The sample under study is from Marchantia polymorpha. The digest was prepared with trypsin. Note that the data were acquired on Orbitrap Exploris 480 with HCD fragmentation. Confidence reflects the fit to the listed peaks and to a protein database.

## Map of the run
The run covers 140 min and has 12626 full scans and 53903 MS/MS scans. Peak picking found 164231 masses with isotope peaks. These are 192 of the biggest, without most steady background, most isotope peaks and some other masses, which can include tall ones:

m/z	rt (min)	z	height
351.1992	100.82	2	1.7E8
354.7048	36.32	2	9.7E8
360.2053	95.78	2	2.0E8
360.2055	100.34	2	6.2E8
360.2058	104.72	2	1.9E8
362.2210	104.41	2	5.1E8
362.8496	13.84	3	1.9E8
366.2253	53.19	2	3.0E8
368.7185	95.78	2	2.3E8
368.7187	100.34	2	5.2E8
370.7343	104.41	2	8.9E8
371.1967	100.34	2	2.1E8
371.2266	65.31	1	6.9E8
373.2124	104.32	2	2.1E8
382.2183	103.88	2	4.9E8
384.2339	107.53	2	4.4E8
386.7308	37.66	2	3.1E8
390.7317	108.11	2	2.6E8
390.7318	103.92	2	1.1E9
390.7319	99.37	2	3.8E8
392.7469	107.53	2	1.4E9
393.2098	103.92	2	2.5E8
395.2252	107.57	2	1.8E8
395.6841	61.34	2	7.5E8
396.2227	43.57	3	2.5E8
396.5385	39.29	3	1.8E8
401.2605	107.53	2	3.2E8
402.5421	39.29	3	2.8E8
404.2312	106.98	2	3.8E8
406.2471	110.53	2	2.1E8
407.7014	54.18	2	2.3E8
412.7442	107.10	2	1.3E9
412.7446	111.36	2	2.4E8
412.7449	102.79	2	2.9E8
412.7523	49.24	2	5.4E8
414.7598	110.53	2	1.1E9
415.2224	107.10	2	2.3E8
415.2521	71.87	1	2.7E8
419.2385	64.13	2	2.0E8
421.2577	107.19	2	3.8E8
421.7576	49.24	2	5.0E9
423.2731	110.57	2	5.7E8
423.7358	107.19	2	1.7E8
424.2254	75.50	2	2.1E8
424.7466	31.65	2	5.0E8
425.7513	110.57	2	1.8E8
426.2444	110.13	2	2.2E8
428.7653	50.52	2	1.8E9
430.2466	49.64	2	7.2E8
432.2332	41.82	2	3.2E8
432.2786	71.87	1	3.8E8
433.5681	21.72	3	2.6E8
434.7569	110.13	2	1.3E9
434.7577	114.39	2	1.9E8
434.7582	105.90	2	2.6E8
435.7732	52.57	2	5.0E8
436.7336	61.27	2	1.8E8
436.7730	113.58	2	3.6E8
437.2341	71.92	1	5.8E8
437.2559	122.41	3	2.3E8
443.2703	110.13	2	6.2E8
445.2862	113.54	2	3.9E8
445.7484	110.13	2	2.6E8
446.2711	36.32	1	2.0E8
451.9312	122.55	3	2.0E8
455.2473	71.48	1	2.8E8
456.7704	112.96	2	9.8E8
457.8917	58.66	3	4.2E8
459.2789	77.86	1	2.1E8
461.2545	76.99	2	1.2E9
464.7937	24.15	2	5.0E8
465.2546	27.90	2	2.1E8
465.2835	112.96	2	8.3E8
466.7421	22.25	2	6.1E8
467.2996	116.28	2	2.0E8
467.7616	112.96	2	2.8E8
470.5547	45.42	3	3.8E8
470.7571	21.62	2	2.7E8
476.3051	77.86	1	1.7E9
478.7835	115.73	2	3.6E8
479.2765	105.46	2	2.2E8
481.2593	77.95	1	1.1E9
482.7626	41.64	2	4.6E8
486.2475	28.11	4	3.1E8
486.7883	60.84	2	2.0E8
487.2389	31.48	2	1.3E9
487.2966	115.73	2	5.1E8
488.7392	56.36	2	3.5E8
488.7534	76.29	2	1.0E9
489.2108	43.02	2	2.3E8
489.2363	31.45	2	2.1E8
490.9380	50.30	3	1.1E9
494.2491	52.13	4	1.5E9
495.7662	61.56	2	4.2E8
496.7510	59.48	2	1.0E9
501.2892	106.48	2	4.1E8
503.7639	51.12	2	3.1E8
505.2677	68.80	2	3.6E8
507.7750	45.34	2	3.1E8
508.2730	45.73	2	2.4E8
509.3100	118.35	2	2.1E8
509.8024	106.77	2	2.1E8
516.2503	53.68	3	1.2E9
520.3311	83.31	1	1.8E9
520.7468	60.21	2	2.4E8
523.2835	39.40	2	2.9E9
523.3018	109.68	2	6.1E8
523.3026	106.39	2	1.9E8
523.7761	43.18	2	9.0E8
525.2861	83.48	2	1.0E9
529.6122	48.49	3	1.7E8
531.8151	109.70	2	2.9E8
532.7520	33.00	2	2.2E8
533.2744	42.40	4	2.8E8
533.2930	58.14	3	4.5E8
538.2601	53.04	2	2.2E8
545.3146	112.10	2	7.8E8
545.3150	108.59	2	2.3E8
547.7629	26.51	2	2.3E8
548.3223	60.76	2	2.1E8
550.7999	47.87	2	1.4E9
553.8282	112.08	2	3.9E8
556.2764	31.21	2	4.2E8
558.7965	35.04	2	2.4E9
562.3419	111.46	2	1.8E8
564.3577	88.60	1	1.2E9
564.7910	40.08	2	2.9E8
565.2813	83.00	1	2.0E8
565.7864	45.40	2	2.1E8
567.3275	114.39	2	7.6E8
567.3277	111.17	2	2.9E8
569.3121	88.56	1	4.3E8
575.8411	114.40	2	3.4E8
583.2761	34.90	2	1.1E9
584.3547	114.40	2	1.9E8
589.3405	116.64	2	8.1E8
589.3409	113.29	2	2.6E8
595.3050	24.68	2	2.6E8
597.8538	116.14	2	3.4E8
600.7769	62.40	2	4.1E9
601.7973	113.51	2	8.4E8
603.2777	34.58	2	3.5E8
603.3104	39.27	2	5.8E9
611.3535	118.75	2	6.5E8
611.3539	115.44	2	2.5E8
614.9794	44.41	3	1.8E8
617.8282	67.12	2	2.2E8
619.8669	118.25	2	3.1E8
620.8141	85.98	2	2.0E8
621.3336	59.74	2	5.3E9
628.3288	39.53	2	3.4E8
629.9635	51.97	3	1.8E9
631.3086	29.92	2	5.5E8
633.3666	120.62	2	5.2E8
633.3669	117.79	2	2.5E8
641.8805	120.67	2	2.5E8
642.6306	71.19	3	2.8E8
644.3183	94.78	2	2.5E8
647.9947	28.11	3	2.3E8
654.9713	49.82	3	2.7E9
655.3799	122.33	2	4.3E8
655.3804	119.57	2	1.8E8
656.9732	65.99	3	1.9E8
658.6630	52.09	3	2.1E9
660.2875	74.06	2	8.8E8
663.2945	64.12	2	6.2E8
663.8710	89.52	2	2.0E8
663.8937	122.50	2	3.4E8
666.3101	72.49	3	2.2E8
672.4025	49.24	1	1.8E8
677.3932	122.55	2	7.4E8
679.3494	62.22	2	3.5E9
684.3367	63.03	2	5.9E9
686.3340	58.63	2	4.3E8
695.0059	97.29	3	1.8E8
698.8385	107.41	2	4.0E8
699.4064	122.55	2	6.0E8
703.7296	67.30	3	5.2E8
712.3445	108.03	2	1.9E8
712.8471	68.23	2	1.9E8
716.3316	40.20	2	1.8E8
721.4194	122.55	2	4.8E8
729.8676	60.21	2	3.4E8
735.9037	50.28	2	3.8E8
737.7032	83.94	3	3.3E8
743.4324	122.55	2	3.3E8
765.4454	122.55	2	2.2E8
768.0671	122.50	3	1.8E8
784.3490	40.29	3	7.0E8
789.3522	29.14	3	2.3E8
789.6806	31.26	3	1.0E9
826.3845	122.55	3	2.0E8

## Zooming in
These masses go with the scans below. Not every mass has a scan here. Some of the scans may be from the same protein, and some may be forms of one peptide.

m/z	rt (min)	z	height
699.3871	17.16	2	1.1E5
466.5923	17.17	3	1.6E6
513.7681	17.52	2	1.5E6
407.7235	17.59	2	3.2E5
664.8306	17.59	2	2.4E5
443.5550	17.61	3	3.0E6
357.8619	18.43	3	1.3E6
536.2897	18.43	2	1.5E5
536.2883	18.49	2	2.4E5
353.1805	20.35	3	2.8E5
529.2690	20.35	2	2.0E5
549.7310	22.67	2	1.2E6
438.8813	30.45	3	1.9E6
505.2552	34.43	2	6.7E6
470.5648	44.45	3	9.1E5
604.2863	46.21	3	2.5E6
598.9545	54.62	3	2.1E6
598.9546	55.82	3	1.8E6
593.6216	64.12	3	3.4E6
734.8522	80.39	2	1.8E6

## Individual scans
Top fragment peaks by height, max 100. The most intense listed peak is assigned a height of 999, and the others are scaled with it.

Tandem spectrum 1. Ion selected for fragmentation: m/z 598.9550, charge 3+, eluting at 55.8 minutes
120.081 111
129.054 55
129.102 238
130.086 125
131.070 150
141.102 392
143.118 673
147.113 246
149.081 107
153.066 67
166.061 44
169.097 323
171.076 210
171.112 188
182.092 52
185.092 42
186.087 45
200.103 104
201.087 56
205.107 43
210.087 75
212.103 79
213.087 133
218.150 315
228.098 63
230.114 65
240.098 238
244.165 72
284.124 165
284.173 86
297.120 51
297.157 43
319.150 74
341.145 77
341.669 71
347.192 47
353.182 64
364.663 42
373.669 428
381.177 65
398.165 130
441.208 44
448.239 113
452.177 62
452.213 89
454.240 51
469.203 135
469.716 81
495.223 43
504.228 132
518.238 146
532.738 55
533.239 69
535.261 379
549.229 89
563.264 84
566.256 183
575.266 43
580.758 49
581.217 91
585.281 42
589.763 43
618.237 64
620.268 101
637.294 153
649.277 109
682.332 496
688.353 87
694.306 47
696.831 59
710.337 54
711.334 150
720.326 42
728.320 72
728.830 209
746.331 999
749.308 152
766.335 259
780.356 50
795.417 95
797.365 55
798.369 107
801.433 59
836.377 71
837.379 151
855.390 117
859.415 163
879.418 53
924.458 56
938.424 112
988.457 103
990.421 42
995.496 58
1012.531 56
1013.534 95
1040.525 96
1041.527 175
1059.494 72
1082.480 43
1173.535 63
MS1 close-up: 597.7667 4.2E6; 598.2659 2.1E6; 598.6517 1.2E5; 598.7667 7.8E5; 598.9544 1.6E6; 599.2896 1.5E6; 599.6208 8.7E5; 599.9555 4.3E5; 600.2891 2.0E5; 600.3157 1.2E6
Labelled peaks: 129.102 y1-H2O, 130.086 y1-NH3, 143.118 a2, 147.113 y1, 171.112 b2, 284.124 internal-APD, 284.173 y2, 341.669 y6-CH4SO++, 364.663 y6-H2O++, 373.669 y6++, 381.177 internal-PAPD, 398.165 internal-PDAN, 452.213 internal-PAPDA, 454.240 y4-CH4SO, 469.203 internal-PDANA, 518.238 y4, 566.256 internal-PAPDAN, 585.281 y5-CH4SO, 649.277 y5, 682.332 y6-CH4SO, 696.831 y13-CH4SO++, 728.320 y6-H2O, 728.830 y13++, 746.331 y6, 795.417 y7-CH4SO, 859.415 y7, 924.458 y8-CH4SO, 988.457 y8, 995.496 y9-CH4SO, 1059.494 y9, 1173.535 y10
Rank 1: AVPAPDANAELPMSM(+15.99)HK (confidence 95%)
Protein: Protein kinase domain-containing protein (Mp_3g16650, A0AAF6B1J6)

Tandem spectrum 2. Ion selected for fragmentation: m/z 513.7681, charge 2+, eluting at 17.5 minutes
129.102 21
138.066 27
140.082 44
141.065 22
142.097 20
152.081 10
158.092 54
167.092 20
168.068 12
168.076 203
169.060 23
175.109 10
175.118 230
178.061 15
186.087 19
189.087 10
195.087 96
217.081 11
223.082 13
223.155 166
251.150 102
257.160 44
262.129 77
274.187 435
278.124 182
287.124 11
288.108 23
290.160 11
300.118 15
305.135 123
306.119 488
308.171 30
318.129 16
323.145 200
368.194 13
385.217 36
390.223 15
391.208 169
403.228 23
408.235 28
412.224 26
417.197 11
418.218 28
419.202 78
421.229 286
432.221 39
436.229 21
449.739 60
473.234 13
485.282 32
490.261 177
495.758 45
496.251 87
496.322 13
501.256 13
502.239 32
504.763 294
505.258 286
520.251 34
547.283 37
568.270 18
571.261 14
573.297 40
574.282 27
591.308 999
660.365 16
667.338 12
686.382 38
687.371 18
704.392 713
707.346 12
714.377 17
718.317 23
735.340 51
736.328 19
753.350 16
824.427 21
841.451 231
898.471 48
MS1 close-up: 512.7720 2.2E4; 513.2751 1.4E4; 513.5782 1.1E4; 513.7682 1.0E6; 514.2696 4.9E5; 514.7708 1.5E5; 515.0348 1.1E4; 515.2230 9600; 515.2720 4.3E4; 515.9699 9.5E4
Labelled peaks: 158.092 a2, 167.092 internal-GH-CO, 168.076 b2-H2O, 169.060 b2-NH3, 175.118 y1, 186.087 b2, 189.087 internal-TS, 195.087 internal-GH, 217.081 internal-SE, 223.155 internal-HI-CO, 251.150 internal-HI, 257.160 y2-NH3, 274.187 y2, 300.118 internal-TSE-H2O, 305.135 b3-H2O, 306.119 b3-NH3, 308.171 internal-GHI, 318.129 internal-TSE, 323.145 b3, 385.217 y3-H2O, 403.228 y3, 408.235 a4, 412.224 y7-H2O++, 417.197 internal-TSEV, 418.218 b4-H2O, 419.202 b4-NH3, 421.229 y7++, 436.229 b4, 449.739 y8++, 473.234 y4-NH3, 490.261 y4, 504.763 prec-H2O++, 505.258 prec-NH3++, 520.251 b5-NH3, 573.297 y5-H2O, 574.282 y5-NH3, 591.308 y5, 686.382 y6-H2O, 687.371 y6-NH3, 704.392 y6, 735.340 b7-H2O, 736.328 b7-NH3, 753.350 b7, 824.427 y7-NH3, 841.451 y7, 898.471 y8
Rank 1: QGHITSEVR (confidence 99%)
Protein: Protein kinase domain-containing protein (Mp_3g16650, A0AAF6B1J6)

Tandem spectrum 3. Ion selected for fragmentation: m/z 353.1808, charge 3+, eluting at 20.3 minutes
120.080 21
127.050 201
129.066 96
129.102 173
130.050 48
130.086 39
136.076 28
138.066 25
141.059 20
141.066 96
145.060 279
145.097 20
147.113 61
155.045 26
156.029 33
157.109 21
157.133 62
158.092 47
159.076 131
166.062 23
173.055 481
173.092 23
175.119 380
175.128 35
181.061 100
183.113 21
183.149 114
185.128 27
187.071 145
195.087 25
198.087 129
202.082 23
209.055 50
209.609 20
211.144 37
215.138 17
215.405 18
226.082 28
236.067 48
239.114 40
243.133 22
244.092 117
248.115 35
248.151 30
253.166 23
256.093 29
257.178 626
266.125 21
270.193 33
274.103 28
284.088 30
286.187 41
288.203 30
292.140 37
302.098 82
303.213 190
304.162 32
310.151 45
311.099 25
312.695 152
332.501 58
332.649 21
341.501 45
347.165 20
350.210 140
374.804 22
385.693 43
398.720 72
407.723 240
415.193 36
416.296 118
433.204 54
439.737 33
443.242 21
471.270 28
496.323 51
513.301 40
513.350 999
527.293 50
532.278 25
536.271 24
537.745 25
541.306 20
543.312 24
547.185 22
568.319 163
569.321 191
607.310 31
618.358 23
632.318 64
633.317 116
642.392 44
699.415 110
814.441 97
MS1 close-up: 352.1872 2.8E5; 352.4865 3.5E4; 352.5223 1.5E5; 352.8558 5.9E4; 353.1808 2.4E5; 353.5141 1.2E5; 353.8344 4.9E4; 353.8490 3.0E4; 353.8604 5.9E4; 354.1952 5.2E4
Labelled peaks: 129.066 internal-GA, 145.060 a2, 155.045 b2-H2O, 157.109 y1-H2O, 158.092 y1-NH3, 159.076 internal-AD-CO, 173.055 b2, 175.119 y1, 183.149 internal-PI-CO, 187.071 internal-AD, 211.144 internal-PI, 226.082 b3-H2O, 244.092 b3, 257.178 y4++, 284.088 internal-DGE-H2O, 286.187 y2-NH3, 302.098 internal-DGE, 303.213 y2, 312.695 y5-H2O++, 350.210 y6++, 398.720 y7-H2O++, 407.723 y7++, 416.296 y3, 433.204 b9-H2O++, 443.242 y8++, 496.323 y4-NH3, 513.350 y4, 642.392 y5, 699.415 y6, 814.441 y7
Rank 1: DGADGEPIKR (confidence 99%)
Protein: Protein kinase domain-containing protein (Mp_3g16650, A0AAF6B1J6)

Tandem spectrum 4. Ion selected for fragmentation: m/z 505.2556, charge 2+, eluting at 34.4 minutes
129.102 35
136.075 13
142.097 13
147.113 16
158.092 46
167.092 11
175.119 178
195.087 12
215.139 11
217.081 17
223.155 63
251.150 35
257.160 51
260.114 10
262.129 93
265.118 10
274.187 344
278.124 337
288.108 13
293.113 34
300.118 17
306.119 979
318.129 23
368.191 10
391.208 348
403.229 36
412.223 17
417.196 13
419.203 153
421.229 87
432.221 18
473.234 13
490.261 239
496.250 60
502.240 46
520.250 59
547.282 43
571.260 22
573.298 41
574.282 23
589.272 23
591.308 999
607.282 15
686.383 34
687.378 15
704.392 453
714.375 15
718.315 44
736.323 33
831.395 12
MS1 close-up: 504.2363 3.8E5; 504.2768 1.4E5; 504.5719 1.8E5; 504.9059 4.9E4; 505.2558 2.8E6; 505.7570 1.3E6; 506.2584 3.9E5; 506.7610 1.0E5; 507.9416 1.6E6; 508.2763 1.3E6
Relative to scan 2, this peptide measures about 17.02 Da lighter. The peaks in common include that scan's y1, y2, y3, y4, y5, y6 and y7++. Shifted by that mass: scan 2's b3 to 306.119, b4 to 419.203, b7 to 736.323.
Labelled peaks: 158.092 y1-NH3, 167.092 internal-GH-CO, 175.119 y1, 195.087 internal-GH, 215.139 internal-IT, 217.081 internal-SE, 223.155 internal-HI-CO, 251.150 internal-HI, 257.160 y2-NH3, 274.187 y2, 278.124 a3, 288.108 b3-H2O, 300.118 internal-TSE-H2O, 306.119 b3, 318.129 internal-TSE, 391.208 a4, 403.229 y3, 412.223 y7-H2O++, 417.196 internal-TSEV, 419.203 b4, 421.229 y7++, 473.234 y4-NH3, 490.261 y4, 496.250 prec-H2O++, 502.240 b5-H2O, 520.250 b5, 573.298 y5-H2O, 574.282 y5-NH3, 589.272 b6-H2O, 591.308 y5, 607.282 b6, 686.383 y6-H2O, 704.392 y6, 718.315 b7-H2O, 736.323 b7
Rank 1: (-17.03)-QGHITSEVR (confidence 99%)
Protein: Protein kinase domain-containing protein (Mp_3g16650, A0AAF6B1J6)

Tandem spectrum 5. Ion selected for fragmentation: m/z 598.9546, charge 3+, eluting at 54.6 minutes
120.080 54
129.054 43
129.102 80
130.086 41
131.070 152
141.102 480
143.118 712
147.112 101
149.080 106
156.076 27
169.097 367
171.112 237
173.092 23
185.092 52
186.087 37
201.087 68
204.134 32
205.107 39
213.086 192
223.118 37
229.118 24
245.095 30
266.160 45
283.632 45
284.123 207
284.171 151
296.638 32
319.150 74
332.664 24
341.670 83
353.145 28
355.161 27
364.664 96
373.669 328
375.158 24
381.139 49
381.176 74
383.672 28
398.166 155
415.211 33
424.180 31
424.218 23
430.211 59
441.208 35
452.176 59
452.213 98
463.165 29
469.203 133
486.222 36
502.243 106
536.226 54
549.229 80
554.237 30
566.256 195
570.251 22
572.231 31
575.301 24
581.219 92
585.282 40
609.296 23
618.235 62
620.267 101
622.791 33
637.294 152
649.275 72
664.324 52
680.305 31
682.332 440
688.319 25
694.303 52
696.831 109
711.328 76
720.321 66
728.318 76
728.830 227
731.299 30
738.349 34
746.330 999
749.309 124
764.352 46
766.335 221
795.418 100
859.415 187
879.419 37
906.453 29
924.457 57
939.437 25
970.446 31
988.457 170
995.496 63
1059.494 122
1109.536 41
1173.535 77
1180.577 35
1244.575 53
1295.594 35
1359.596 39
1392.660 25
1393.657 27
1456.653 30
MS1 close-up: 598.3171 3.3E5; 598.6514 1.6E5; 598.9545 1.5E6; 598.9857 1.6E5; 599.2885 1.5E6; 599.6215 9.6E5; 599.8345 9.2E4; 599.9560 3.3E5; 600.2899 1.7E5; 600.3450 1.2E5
Same precursor as scan 1. A modification may sit on another residue here, which would move the fragments between the two sites. Shared peaks include scan 1's y5, y6, y6++, y7, y8, y9, y10 and y13++.
Labelled peaks: 129.102 y1-H2O, 130.086 y1-NH3, 141.102 internal-PA-CO, 143.118 a2, 147.112 y1, 169.097 internal-PA, 171.112 b2, 173.092 internal-AE-CO, 185.092 internal-PD-CO, 186.087 internal-AN, 201.087 internal-AE, 213.086 internal-PD, 245.095 internal-PM(+15.99), 266.160 y2-H2O, 284.123 internal-APD, 284.171 y2, 341.670 y6-CH4SO++, 355.161 internal-APDA, 364.664 y6-H2O++, 373.669 y6++, 381.176 internal-PAPD, 398.166 internal-PDAN, 415.211 y3, 430.211 y7++, 452.213 internal-PAPDA, 463.165 internal-PM(+15.99)SM, 469.203 internal-PDANA, 486.222 y8-NH3++, 502.243 y4, 566.256 internal-PAPDAN, 585.282 y5-CH4SO, 622.791 y11++, 649.275 y5, 680.305 y12++, 682.332 y6-CH4SO, 696.831 y13-CH4SO++, 720.321 y13-NH3++, 728.318 y6-H2O, 728.830 y13++, 746.330 y6, 764.352 y14++, 795.418 y7-CH4SO, 859.415 y7, 924.457 y8-CH4SO, 970.446 y8-H2O, 988.457 y8, 995.496 y9-CH4SO, 1059.494 y9, 1109.536 y10-CH4SO, 1173.535 y10, 1180.577 y11-CH4SO, 1244.575 y11, 1295.594 y12-CH4SO, 1359.596 y12, 1392.660 y13-CH4SO, 1393.657 y13-CH4SO isotope, 1456.653 y13
Rank 1: AVPAPDANAELPM(+15.99)SMHK (confidence 99%)
Protein: Protein kinase domain-containing protein (Mp_3g16650, A0AAF6B1J6)

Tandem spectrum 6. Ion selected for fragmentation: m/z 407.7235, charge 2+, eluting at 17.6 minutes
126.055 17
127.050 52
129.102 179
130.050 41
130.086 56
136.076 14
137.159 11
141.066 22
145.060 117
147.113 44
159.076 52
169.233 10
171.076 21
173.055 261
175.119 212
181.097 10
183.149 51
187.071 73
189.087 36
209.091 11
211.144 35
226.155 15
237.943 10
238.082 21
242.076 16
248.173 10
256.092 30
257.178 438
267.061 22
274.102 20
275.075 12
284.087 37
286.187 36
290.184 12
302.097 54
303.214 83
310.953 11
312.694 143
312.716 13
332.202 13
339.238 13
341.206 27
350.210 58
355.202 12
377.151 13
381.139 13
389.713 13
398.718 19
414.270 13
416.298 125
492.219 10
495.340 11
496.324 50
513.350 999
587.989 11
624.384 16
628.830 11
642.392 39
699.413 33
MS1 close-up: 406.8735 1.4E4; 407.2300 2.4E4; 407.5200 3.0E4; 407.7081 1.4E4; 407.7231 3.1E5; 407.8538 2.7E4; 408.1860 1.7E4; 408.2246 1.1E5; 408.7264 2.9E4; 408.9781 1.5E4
Against scan 3, this peptide measures about 243.09 Da lighter. Recurring here: that scan's y1, y2, y3, y4, y4++, y5, y6 and y6++.
Labelled peaks: 145.060 a2, 159.076 internal-GE-CO, 173.055 b2, 175.119 y1, 183.149 internal-PI-CO, 187.071 internal-GE, 211.144 internal-PI, 257.178 y4++, 274.102 a3, 284.087 b3-H2O, 286.187 y2-NH3, 302.097 b3, 303.214 y2, 312.694 y5-H2O++, 339.238 internal-PIK, 341.206 y6-H2O++, 350.210 y6++, 381.139 b4-H2O, 398.718 prec-H2O++, 416.298 y3, 495.340 y4-H2O, 496.324 y4-NH3, 513.350 y4, 624.384 y5-H2O, 642.392 y5, 699.413 y6
Rank 1: DGEPIKR (confidence 99%)
Protein: Protein kinase domain-containing protein (Mp_3g16650, A0AAF6B1J6)

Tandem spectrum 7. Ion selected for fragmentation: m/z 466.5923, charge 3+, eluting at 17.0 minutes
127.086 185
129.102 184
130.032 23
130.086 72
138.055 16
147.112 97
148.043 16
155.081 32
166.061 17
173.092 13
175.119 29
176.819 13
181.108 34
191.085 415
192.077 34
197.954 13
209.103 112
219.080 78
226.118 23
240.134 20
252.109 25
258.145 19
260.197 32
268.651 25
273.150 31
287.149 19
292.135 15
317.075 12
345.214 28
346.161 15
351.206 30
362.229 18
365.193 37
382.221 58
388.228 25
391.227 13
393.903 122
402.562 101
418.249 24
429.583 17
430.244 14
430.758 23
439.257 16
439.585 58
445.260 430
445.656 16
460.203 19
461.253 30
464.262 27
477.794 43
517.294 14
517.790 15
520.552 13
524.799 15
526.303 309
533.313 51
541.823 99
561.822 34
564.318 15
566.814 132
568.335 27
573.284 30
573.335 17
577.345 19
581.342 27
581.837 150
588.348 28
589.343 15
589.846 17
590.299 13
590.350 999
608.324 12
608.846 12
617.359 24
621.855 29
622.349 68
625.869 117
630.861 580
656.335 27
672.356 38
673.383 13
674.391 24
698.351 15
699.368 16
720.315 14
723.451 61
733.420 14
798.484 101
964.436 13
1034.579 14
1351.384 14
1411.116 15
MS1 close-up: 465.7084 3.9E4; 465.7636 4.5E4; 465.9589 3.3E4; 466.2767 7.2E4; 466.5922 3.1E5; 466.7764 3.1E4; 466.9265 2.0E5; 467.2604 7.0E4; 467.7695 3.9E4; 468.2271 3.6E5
Labelled peaks: 129.102 y1-H2O, 130.086 y1-NH3, 147.112 y1, 155.081 b2-CH4SO, 191.085 a2, 219.080 b2, 226.118 internal-PQ, 292.135 b5-NH3++, 345.214 y3, 382.221 internal-PQR, 391.227 y7-NH3++, 393.903 y10+++, 445.260 prec-CH4SO+++, 477.794 y8++, 533.313 y9-NH3++, 541.823 y9++, 581.342 y10-H2O++, 581.837 y10-NH3++, 588.348 y5, 590.350 y10++, 617.359 y11-NH3++, 625.869 y11++, 798.484 y7
Rank 1: M(+15.99)APQRPLSRPTK (confidence 95%)
Protein: Protein kinase domain-containing protein (Mp_3g16650, A0AAF6B1J6)

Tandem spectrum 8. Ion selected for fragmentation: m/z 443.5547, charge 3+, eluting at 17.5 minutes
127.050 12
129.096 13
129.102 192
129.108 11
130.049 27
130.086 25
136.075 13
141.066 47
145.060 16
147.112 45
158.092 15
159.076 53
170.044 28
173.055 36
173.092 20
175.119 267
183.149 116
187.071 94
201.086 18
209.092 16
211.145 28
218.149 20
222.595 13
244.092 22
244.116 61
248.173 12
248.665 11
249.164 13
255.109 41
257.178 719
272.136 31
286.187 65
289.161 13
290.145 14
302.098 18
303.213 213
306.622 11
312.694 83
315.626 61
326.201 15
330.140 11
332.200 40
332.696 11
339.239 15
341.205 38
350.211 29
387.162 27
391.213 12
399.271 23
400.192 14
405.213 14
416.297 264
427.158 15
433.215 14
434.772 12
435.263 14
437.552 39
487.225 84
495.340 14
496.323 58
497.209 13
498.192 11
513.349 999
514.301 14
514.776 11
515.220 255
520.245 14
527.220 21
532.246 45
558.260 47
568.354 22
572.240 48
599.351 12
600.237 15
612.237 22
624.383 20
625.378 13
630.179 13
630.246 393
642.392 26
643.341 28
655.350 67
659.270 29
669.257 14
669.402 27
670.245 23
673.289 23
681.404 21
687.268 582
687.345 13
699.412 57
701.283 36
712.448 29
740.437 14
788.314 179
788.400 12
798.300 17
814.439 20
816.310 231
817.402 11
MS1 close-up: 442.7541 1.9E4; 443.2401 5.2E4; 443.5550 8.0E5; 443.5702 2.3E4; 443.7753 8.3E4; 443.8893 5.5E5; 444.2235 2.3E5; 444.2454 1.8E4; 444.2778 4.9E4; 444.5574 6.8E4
Compared with scan 3, this peptide measures about 271.12 Da heavier. The peaks in common include scan 3's y2, y3, y4, y4++, y5, y6, y6++ and y7. Moved by the same mass: that scan's b3 to 515.220 (b5 here).
Labelled peaks: 145.060 internal-DG-CO, 158.092 y1-NH3, 159.076 internal-AD-CO, 173.055 internal-DG, 175.119 y1, 183.149 internal-PI-CO, 187.071 internal-AD, 211.145 internal-PI, 222.595 b4++, 244.092 internal-DGA, 248.665 y4-NH3++, 255.109 b2-NH3, 257.178 y4++, 272.136 b2, 286.187 y2-NH3, 302.098 internal-DGE, 303.213 y2, 306.622 b6-H2O++, 312.694 y5-H2O++, 315.626 b6++, 339.239 internal-PIK, 341.205 y6-H2O++, 350.211 y6++, 387.162 b3, 399.271 y3-NH3, 400.192 internal-RDGA, 405.213 y11+++, 416.297 y3, 427.158 b4-NH3, 437.552 prec-H2O+++, 487.225 a5, 495.340 y4-H2O, 496.323 y4-NH3, 497.209 b5-H2O, 498.192 b5-NH3, 513.349 y4, 515.220 b5, 612.237 b6-H2O, 624.383 y5-H2O, 630.246 b6, 642.392 y5, 659.270 a7, 669.257 b7-H2O, 670.245 b7-NH3, 681.404 y6-H2O, 687.268 b7, 699.412 y6, 788.314 a8, 798.300 b8-H2O, 814.439 y7, 816.310 b8
Rank 1: DRDGADGEPIKR (confidence 99%)
Protein: Protein kinase domain-containing protein (Mp_3g16650, A0AAF6B1J6)

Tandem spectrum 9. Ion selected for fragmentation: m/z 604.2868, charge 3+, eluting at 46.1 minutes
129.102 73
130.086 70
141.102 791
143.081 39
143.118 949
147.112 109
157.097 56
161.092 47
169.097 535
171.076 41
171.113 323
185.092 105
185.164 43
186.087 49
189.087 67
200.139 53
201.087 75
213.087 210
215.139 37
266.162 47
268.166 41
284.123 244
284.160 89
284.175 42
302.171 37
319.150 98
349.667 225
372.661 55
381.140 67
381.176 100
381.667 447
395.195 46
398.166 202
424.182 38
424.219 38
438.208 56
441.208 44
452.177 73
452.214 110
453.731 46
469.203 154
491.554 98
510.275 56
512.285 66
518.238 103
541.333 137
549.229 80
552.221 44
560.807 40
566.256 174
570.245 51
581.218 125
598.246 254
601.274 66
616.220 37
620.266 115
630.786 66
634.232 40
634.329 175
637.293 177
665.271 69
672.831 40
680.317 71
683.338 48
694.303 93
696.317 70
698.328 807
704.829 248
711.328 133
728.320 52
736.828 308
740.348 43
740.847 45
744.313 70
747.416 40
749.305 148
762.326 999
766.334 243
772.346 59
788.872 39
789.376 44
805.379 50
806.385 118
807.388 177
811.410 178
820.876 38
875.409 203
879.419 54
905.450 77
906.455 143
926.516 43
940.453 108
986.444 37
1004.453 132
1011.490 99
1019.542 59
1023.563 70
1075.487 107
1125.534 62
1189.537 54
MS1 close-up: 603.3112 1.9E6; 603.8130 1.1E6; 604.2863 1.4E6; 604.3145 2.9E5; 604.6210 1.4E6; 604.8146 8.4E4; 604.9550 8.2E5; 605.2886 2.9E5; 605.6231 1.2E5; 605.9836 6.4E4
Relative to scan 1, this peptide measures about 16.00 Da heavier. The peaks in common include scan 1's b2, y1, y2 and y4. Shifted by that mass, divided by the ion's charge: that scan's y5 to 665.271, y6 to 762.326, y6++ to 381.667, y7 to 875.409, y8 to 1004.453.
Labelled peaks: 129.102 y1-H2O, 130.086 y1-NH3, 143.118 a2, 147.112 y1, 171.113 b2, 266.162 y2-H2O, 268.166 b3, 284.123 internal-APD, 284.175 y2, 349.667 y6-CH4SO++, 372.661 y6-H2O++, 381.176 internal-PAPD, 381.667 y6++, 398.166 internal-PDAN, 438.208 y7++, 452.214 internal-PAPDA, 469.203 internal-PDANA, 518.238 y4, 566.256 internal-PAPDAN, 598.246 internal-PDANAE, 601.274 y5-CH4SO, 616.220 internal-PM(+15.99)SM(+15.99)H, 630.786 y11++, 665.271 y5, 698.328 y6-CH4SO, 704.829 y13-CH4SO++, 728.320 y13-NH3++, 736.828 y13++, 740.348 y14-CH4SO++, 740.847 y14-CH4SO++ isotope, 744.313 y6-H2O, 762.326 y6, 772.346 y14++, 788.872 y15-CH4SO++, 789.376 y15-CH4SO++ isotope, 811.410 y7-CH4SO, 820.876 y15++, 875.409 y7, 940.453 y8-CH4SO, 986.444 y8-H2O, 1004.453 y8, 1011.490 y9-CH4SO, 1075.487 y9, 1125.534 y10-CH4SO, 1189.537 y10
Rank 1: AVPAPDANAELPM(+15.99)SM(+15.99)HK (confidence 99%)
Protein: Protein kinase domain-containing protein (Mp_3g16650, A0AAF6B1J6)

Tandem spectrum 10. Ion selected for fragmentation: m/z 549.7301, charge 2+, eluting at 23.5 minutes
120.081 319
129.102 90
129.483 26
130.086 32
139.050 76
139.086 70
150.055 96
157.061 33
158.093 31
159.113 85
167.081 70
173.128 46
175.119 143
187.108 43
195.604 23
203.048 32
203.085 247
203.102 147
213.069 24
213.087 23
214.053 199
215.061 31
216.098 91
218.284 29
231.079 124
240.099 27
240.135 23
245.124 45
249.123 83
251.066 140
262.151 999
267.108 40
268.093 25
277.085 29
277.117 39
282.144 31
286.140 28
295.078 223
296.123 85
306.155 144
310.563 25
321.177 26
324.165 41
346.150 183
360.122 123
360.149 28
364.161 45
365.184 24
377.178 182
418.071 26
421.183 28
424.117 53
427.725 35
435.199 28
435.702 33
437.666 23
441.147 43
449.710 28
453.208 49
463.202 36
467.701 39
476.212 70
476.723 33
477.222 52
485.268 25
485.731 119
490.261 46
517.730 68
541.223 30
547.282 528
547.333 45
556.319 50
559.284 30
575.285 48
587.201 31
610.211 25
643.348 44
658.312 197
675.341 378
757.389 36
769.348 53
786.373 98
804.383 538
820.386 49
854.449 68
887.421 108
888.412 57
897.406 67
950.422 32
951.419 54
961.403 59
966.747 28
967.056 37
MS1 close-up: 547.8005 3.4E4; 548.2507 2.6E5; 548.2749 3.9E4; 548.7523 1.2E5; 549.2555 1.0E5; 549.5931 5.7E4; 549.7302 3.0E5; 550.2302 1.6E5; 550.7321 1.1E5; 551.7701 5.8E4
Labelled peaks: 158.093 y1-NH3, 175.119 y1, 231.079 b2-CH4SO, 245.124 y2-NH3, 262.151 y2, 277.085 internal-M(+15.99)E, 286.140 internal-GLD, 295.078 b2, 360.122 b3-CH4SO, 360.149 y3-NH3, 377.178 y3, 424.117 b3, 467.701 y8-NH3++, 476.212 y8++, 490.261 y4, 517.730 prec-CH4SO++, 541.223 prec-NH3++, 547.282 y5, 658.312 y6-NH3, 675.341 y6, 786.373 y7-H2O, 804.383 y7, 887.421 y8-CH4SO, 951.419 y8
Rank 1: M(+15.99)M(+15.99)EQGLDSR (confidence 99%)
Protein: Protein kinase domain-containing protein (Mp_3g16650, A0AAF6B1J6)

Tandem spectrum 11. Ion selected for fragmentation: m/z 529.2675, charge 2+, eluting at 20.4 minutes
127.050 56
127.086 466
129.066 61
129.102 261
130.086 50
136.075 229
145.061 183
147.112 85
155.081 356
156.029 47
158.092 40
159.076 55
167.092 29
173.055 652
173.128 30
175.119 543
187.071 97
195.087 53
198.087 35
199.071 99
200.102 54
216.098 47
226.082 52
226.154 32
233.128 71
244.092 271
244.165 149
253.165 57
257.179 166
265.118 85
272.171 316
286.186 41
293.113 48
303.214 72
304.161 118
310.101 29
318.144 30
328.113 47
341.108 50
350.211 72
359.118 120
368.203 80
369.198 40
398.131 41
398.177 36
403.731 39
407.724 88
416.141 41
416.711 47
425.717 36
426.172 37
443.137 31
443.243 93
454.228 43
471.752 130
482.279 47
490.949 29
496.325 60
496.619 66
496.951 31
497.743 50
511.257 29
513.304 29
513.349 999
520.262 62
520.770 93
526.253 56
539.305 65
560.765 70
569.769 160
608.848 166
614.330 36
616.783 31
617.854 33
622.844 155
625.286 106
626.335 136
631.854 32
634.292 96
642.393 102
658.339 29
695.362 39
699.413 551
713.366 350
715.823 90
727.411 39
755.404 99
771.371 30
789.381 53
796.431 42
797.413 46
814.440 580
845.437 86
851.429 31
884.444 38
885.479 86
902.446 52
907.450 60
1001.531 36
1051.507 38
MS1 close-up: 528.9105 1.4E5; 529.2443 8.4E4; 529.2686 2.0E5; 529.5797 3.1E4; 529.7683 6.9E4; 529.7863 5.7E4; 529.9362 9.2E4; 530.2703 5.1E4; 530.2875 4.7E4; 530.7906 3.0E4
The same neutral mass as scan 3, at another charge and at about the same time. Recurring here: that scan's y2, y4, y5, y6, y6++, y7, y7++ and y8++.
Labelled peaks: 129.066 internal-GA, 145.061 a2, 158.092 y1-NH3, 159.076 internal-AD-CO, 173.055 b2, 175.119 y1, 187.071 internal-AD, 216.098 a3, 226.082 b3-H2O, 244.092 b3, 286.186 y2-NH3, 303.214 y2, 341.108 b4-H2O, 350.211 y6++, 359.118 b4, 398.131 b5-H2O, 407.724 y7++, 416.141 b5, 443.243 y8++, 471.752 y9++, 496.325 y4-NH3, 513.349 y4, 520.262 prec-H2O++, 642.393 y5, 699.413 y6, 796.431 y7-H2O, 797.413 y7-NH3, 814.440 y7, 885.479 y8
Rank 1: DGADGEPIKR (confidence 99%)
Protein: Protein kinase domain-containing protein (Mp_3g16650, A0AAF6B1J6)
Looks chimeric with: GPYESGSGHSSGLGHR/3 at m/z 528.91, with 155.081 b2, 318.144 b3, 369.198 y3, 482.279 y4, 539.305 y5, 626.335 y6, 713.366 y7, 907.450 y9, 1051.507 y11

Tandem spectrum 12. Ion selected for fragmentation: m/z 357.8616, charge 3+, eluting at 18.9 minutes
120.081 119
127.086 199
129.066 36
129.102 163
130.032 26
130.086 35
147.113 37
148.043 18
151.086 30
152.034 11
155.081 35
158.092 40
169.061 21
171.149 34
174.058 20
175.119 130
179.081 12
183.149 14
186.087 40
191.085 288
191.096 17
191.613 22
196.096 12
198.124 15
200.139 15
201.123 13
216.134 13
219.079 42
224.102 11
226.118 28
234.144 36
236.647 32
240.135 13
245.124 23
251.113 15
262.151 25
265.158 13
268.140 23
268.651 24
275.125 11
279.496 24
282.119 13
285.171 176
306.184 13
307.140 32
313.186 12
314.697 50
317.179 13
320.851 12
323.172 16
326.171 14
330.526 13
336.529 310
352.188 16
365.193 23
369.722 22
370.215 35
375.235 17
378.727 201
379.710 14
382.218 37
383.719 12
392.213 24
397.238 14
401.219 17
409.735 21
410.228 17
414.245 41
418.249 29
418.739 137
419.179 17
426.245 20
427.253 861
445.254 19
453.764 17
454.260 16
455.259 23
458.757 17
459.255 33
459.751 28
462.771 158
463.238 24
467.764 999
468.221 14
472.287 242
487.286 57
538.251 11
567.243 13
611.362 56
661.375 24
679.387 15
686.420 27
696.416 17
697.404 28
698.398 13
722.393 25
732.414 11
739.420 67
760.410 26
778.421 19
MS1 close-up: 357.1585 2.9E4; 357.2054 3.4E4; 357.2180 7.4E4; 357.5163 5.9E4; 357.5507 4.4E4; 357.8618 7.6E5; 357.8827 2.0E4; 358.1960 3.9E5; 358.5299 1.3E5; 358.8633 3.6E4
Against scan 7, this peptide measures about 326.19 Da lighter. Recurring here: that scan's b2. Shifted by that mass, divided by the ion's charge: scan 7's y5 to 262.151 (y2 here), y7 to 472.287 (y4 here), y8++ to 314.697 (y5++ here), y9++ to 378.727 (y6++ here), y10++ to 427.253 (y7++ here).
Labelled peaks: 155.081 b2-CH4SO, 158.092 y1-NH3, 175.119 y1, 191.085 a2, 198.124 internal-PQ-CO, 201.123 internal-LS, 219.079 b2, 226.118 internal-PQ, 236.647 y4++, 245.124 y2-NH3, 262.151 y2, 285.171 y7+++, 306.184 y5-NH3++, 314.697 y5++, 336.529 prec-CH4SO+++, 352.188 prec-NH3+++, 369.722 y6-H2O++, 370.215 y6-NH3++, 375.235 y3, 378.727 y6++, 382.218 internal-PQR, 418.249 y7-H2O++, 418.739 y7-NH3++, 427.253 y7++, 453.764 y8-H2O++, 454.260 y8-NH3++, 455.259 y4-NH3, 462.771 y8++, 472.287 y4, 611.362 y5-NH3, 679.387 internal-PQRPLS, 739.420 y6-NH3
Rank 1: M(+15.99)APQRPLSR (confidence 99%)
Protein: Protein kinase domain-containing protein (Mp_3g16650, A0AAF6B1J6)

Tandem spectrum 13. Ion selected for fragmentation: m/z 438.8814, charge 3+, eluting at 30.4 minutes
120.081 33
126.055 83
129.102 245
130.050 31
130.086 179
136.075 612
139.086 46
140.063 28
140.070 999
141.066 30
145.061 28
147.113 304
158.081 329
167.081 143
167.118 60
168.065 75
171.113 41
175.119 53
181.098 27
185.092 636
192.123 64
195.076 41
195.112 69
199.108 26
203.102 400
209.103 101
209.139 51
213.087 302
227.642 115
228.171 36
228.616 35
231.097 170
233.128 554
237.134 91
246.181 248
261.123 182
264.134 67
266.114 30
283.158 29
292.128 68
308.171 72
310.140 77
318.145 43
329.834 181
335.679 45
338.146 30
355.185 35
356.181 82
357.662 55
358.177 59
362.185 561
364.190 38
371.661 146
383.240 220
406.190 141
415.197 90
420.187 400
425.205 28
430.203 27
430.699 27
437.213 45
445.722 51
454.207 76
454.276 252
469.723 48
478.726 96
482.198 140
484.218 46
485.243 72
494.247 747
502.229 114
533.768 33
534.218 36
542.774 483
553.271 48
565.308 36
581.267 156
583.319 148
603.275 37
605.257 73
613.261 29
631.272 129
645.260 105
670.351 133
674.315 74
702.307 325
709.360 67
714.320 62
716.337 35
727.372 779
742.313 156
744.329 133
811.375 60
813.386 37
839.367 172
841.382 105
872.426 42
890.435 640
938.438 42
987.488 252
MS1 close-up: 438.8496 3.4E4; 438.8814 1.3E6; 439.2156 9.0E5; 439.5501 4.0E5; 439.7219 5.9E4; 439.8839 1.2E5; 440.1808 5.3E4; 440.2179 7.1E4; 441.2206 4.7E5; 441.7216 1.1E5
Labelled peaks: 129.102 y1-H2O, 130.086 y1-NH3, 136.075 Imm-Y, 145.061 internal-GS, 147.113 y1, 167.118 internal-PP-CO, 171.113 internal-TP-CO, 181.098 internal-TP-H2O, 192.123 y3++, 195.112 internal-PP, 199.108 internal-TP, 203.102 a2, 209.103 internal-AH, 209.139 internal-HV-CO, 213.087 b2-H2O, 227.642 y4++, 228.171 y2-H2O, 231.097 b2, 233.128 internal-PY-CO, 237.134 internal-HV, 246.181 y2, 261.123 internal-PY, 283.158 y5-H2O++, 308.171 internal-AHV, 310.140 b3-H2O, 318.145 internal-PYG, 329.834 y9+++, 335.679 y6++, 338.146 internal-EAH, 355.185 y7-H2O++, 358.177 internal-PPY, 362.185 y10+++, 364.190 y7++, 383.240 y3, 415.197 internal-PPYG, 425.205 b4, 437.213 y8-NH3++, 445.722 y8++, 454.276 y4, 485.243 y9-H2O++, 494.247 y9++, 502.229 internal-PPYGS, 533.768 y10-H2O++, 534.218 internal-PYGSE, 542.774 y10++, 565.308 y5-H2O, 583.319 y5, 605.257 internal-PYGSEA, 631.272 internal-PPYGSE, 670.351 y6, 709.360 y7-H2O, 727.372 y7, 872.426 y8-H2O, 890.435 y8, 987.488 y9
Rank 1: ETPPYGSEAHVK (confidence 99%)
Protein: Protein kinase domain-containing protein (Mp_3g16650, A0AAF6B1J6)

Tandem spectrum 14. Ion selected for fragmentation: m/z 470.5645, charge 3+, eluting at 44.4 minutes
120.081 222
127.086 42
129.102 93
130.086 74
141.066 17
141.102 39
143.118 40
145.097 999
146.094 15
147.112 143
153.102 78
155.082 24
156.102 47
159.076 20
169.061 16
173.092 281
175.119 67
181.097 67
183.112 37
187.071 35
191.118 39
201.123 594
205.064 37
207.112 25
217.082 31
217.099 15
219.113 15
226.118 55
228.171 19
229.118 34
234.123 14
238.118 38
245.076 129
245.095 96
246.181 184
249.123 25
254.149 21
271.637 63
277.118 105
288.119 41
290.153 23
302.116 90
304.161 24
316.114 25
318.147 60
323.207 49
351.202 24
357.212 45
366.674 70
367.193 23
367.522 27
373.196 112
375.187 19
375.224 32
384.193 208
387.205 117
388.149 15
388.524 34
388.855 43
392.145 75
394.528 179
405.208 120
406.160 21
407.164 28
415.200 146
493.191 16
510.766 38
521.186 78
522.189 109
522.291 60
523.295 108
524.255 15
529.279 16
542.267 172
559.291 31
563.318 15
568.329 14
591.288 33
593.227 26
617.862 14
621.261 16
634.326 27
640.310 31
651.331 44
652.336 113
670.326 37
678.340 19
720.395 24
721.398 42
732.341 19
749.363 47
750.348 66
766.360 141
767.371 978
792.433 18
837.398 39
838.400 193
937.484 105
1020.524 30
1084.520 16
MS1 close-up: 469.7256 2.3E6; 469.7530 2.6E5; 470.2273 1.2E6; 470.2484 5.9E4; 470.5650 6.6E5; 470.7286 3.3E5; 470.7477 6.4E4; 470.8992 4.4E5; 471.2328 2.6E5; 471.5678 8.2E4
Labelled peaks: 175.119 y1, 201.123 a2, 229.118 b2, 271.637 y4++, 302.116 internal-PM(+15.99)G, 304.161 y2, 318.147 internal-M(+15.99)GI, 375.187 y6-H2O++, 384.193 y6++, 394.528 y10+++, 405.208 y3, 415.200 internal-IPM(+15.99)G, 524.255 y4-H2O, 542.267 y4, 559.291 y10-CH4SO++, 591.288 y10++, 640.310 internal-PM(+15.99)GIPQ, 670.326 y5, 749.363 y6-H2O, 750.348 y6-NH3, 767.371 y6, 937.484 y8, 1020.524 y9-CH4SO, 1084.520 y9
Rank 1: DIPM(+15.99)GIPQHTER (confidence 99%)
Protein: Protein kinase domain-containing protein (Mp_3g16650, A0AAF6B1J6)
Looks chimeric with: TADEFEVK/2 at m/z 469.73, with 147.112 y1, 173.092 b2, 246.181 y2, 288.119 b3, 375.224 y3, 522.291 y4, 651.331 y5, 766.360 y6, 837.398 y7

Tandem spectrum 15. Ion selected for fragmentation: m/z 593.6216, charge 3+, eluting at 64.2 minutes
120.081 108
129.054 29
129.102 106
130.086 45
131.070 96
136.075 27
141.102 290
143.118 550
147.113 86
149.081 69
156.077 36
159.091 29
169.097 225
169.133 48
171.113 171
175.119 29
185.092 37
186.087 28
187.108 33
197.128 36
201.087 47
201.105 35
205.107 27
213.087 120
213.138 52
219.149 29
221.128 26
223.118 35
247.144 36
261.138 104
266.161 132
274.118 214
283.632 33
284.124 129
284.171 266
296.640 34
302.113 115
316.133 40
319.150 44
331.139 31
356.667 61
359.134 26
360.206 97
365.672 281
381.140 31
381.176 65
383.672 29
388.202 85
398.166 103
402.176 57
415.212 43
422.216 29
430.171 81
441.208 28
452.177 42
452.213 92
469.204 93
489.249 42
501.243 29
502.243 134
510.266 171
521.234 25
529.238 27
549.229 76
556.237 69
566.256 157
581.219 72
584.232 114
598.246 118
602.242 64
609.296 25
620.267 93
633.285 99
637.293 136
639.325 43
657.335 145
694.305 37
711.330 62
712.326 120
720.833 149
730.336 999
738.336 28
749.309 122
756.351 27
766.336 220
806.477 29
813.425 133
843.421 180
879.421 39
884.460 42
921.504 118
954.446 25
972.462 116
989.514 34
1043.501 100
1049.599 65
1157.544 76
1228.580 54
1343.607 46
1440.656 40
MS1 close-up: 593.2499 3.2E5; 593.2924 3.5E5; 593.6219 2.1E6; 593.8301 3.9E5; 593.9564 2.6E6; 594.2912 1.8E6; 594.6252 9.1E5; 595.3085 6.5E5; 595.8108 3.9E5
Against scan 5, this peptide measures about 16.00 Da lighter. The peaks in common include that scan's b2, y1, y2, y3 and y4. Moved by the same mass, divided by the ion's charge: that scan's y5 to 633.285, y6 to 730.336, y6++ to 365.672, y7 to 843.421, y7++ to 422.216.
Labelled peaks: 129.102 y1-H2O, 130.086 y1-NH3, 143.118 a2, 147.113 y1, 171.113 b2, 266.161 y2-H2O, 284.124 internal-APD, 284.171 y2, 316.133 internal-PMS, 356.667 y6-H2O++, 365.672 y6++, 381.176 internal-PAPD, 398.166 internal-PDAN, 415.212 y3, 422.216 y7++, 452.213 internal-PAPDA, 469.204 internal-PDANA, 502.243 y4, 566.256 internal-PAPDAN, 584.232 internal-PMSMH, 598.246 internal-PDANAE, 633.285 y5, 712.326 y6-H2O, 720.833 y13++, 730.336 y6, 756.351 y14++, 843.421 y7, 954.446 y8-H2O, 972.462 y8, 1043.501 y9, 1157.544 y10, 1228.580 y11, 1343.607 y12, 1440.656 y13
Rank 1: AVPAPDANAELPMSMHK (confidence 99%)
Protein: Protein kinase domain-containing protein (Mp_3g16650, A0AAF6B1J6)

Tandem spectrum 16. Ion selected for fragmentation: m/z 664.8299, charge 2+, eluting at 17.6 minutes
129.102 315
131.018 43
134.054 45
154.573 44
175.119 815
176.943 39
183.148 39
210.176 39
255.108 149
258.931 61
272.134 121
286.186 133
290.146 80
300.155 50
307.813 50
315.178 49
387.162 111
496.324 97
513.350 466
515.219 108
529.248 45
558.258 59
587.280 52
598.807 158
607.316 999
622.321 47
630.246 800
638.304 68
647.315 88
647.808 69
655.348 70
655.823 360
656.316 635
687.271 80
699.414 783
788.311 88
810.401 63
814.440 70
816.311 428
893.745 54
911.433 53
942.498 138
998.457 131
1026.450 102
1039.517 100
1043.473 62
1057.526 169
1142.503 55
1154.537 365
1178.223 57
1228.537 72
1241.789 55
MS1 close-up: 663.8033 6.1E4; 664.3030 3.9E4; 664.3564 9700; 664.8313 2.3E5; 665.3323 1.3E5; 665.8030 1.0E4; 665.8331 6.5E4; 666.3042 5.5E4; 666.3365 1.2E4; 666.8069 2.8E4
The same neutral mass as scan 8, in a different charge state and at about the same time. The peaks in common include scan 8's b5, b6, b7, b8, y1, y4, y6 and y7.
Labelled peaks: 175.119 y1, 255.108 b2-NH3, 272.134 b2, 286.186 y2-NH3, 387.162 b3, 496.324 y4-NH3, 513.350 y4, 515.219 b5, 598.807 y11-NH3++, 607.316 y11++, 630.246 b6, 655.823 prec-H2O++, 656.316 prec-NH3++, 687.271 b7, 699.414 y6, 788.311 a8, 814.440 y7, 816.311 b8, 942.498 y9, 998.457 a10, 1026.450 b10, 1039.517 y10-H2O, 1057.526 y10, 1154.537 b11
Rank 1: DRDGADGEPIKR (confidence 99%)
Protein: Protein kinase domain-containing protein (Mp_3g16650, A0AAF6B1J6)

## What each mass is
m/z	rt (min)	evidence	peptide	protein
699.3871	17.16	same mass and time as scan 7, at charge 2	M(+15.99)APQRPLSRPTK	Protein kinase domain-containing protein (A0AAF6B1J6)
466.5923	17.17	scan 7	M(+15.99)APQRPLSRPTK	Protein kinase domain-containing protein (A0AAF6B1J6)
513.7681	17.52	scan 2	QGHITSEVR	Protein kinase domain-containing protein (A0AAF6B1J6)
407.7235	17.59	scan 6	DGEPIKR	Protein kinase domain-containing protein (A0AAF6B1J6)
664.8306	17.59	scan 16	DRDGADGEPIKR	Protein kinase domain-containing protein (A0AAF6B1J6)
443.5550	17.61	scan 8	DRDGADGEPIKR	Protein kinase domain-containing protein (A0AAF6B1J6)
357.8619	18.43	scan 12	M(+15.99)APQRPLSR	Protein kinase domain-containing protein (A0AAF6B1J6)
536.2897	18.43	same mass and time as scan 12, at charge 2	M(+15.99)APQRPLSR	Protein kinase domain-containing protein (A0AAF6B1J6)
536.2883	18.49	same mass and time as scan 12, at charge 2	M(+15.99)APQRPLSR	Protein kinase domain-containing protein (A0AAF6B1J6)
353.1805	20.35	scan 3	DGADGEPIKR	Protein kinase domain-containing protein (A0AAF6B1J6)
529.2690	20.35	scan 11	DGADGEPIKR	Protein kinase domain-containing protein (A0AAF6B1J6)
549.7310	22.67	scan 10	M(+15.99)M(+15.99)EQGLDSR	Protein kinase domain-containing protein (A0AAF6B1J6)
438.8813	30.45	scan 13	ETPPYGSEAHVK	Protein kinase domain-containing protein (A0AAF6B1J6)
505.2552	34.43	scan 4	(-17.03)-QGHITSEVR	Protein kinase domain-containing protein (A0AAF6B1J6)
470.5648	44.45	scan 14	DIPM(+15.99)GIPQHTER	Protein kinase domain-containing protein (A0AAF6B1J6)
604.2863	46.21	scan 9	AVPAPDANAELPM(+15.99)SM(+15.99)HK	Protein kinase domain-containing protein (A0AAF6B1J6)
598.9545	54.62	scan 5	AVPAPDANAELPM(+15.99)SMHK	Protein kinase domain-containing protein (A0AAF6B1J6)
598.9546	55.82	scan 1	AVPAPDANAELPMSM(+15.99)HK	Protein kinase domain-containing protein (A0AAF6B1J6)
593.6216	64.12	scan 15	AVPAPDANAELPMSMHK	Protein kinase domain-containing protein (A0AAF6B1J6)
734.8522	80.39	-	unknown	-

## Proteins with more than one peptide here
- Scans 1, 2, 3, 4, 5, 6, 7, 8, 9, 10, 11, 12, 13, 14, 15 and 16: 10 peptides of Protein kinase domain-containing protein (Mp_3g16650, A0AAF6B1J6). These scans cover residues 479-495, 529-537, 583-594, 640-651, 711-722, 814-822 and 833-844 of its 848 residues.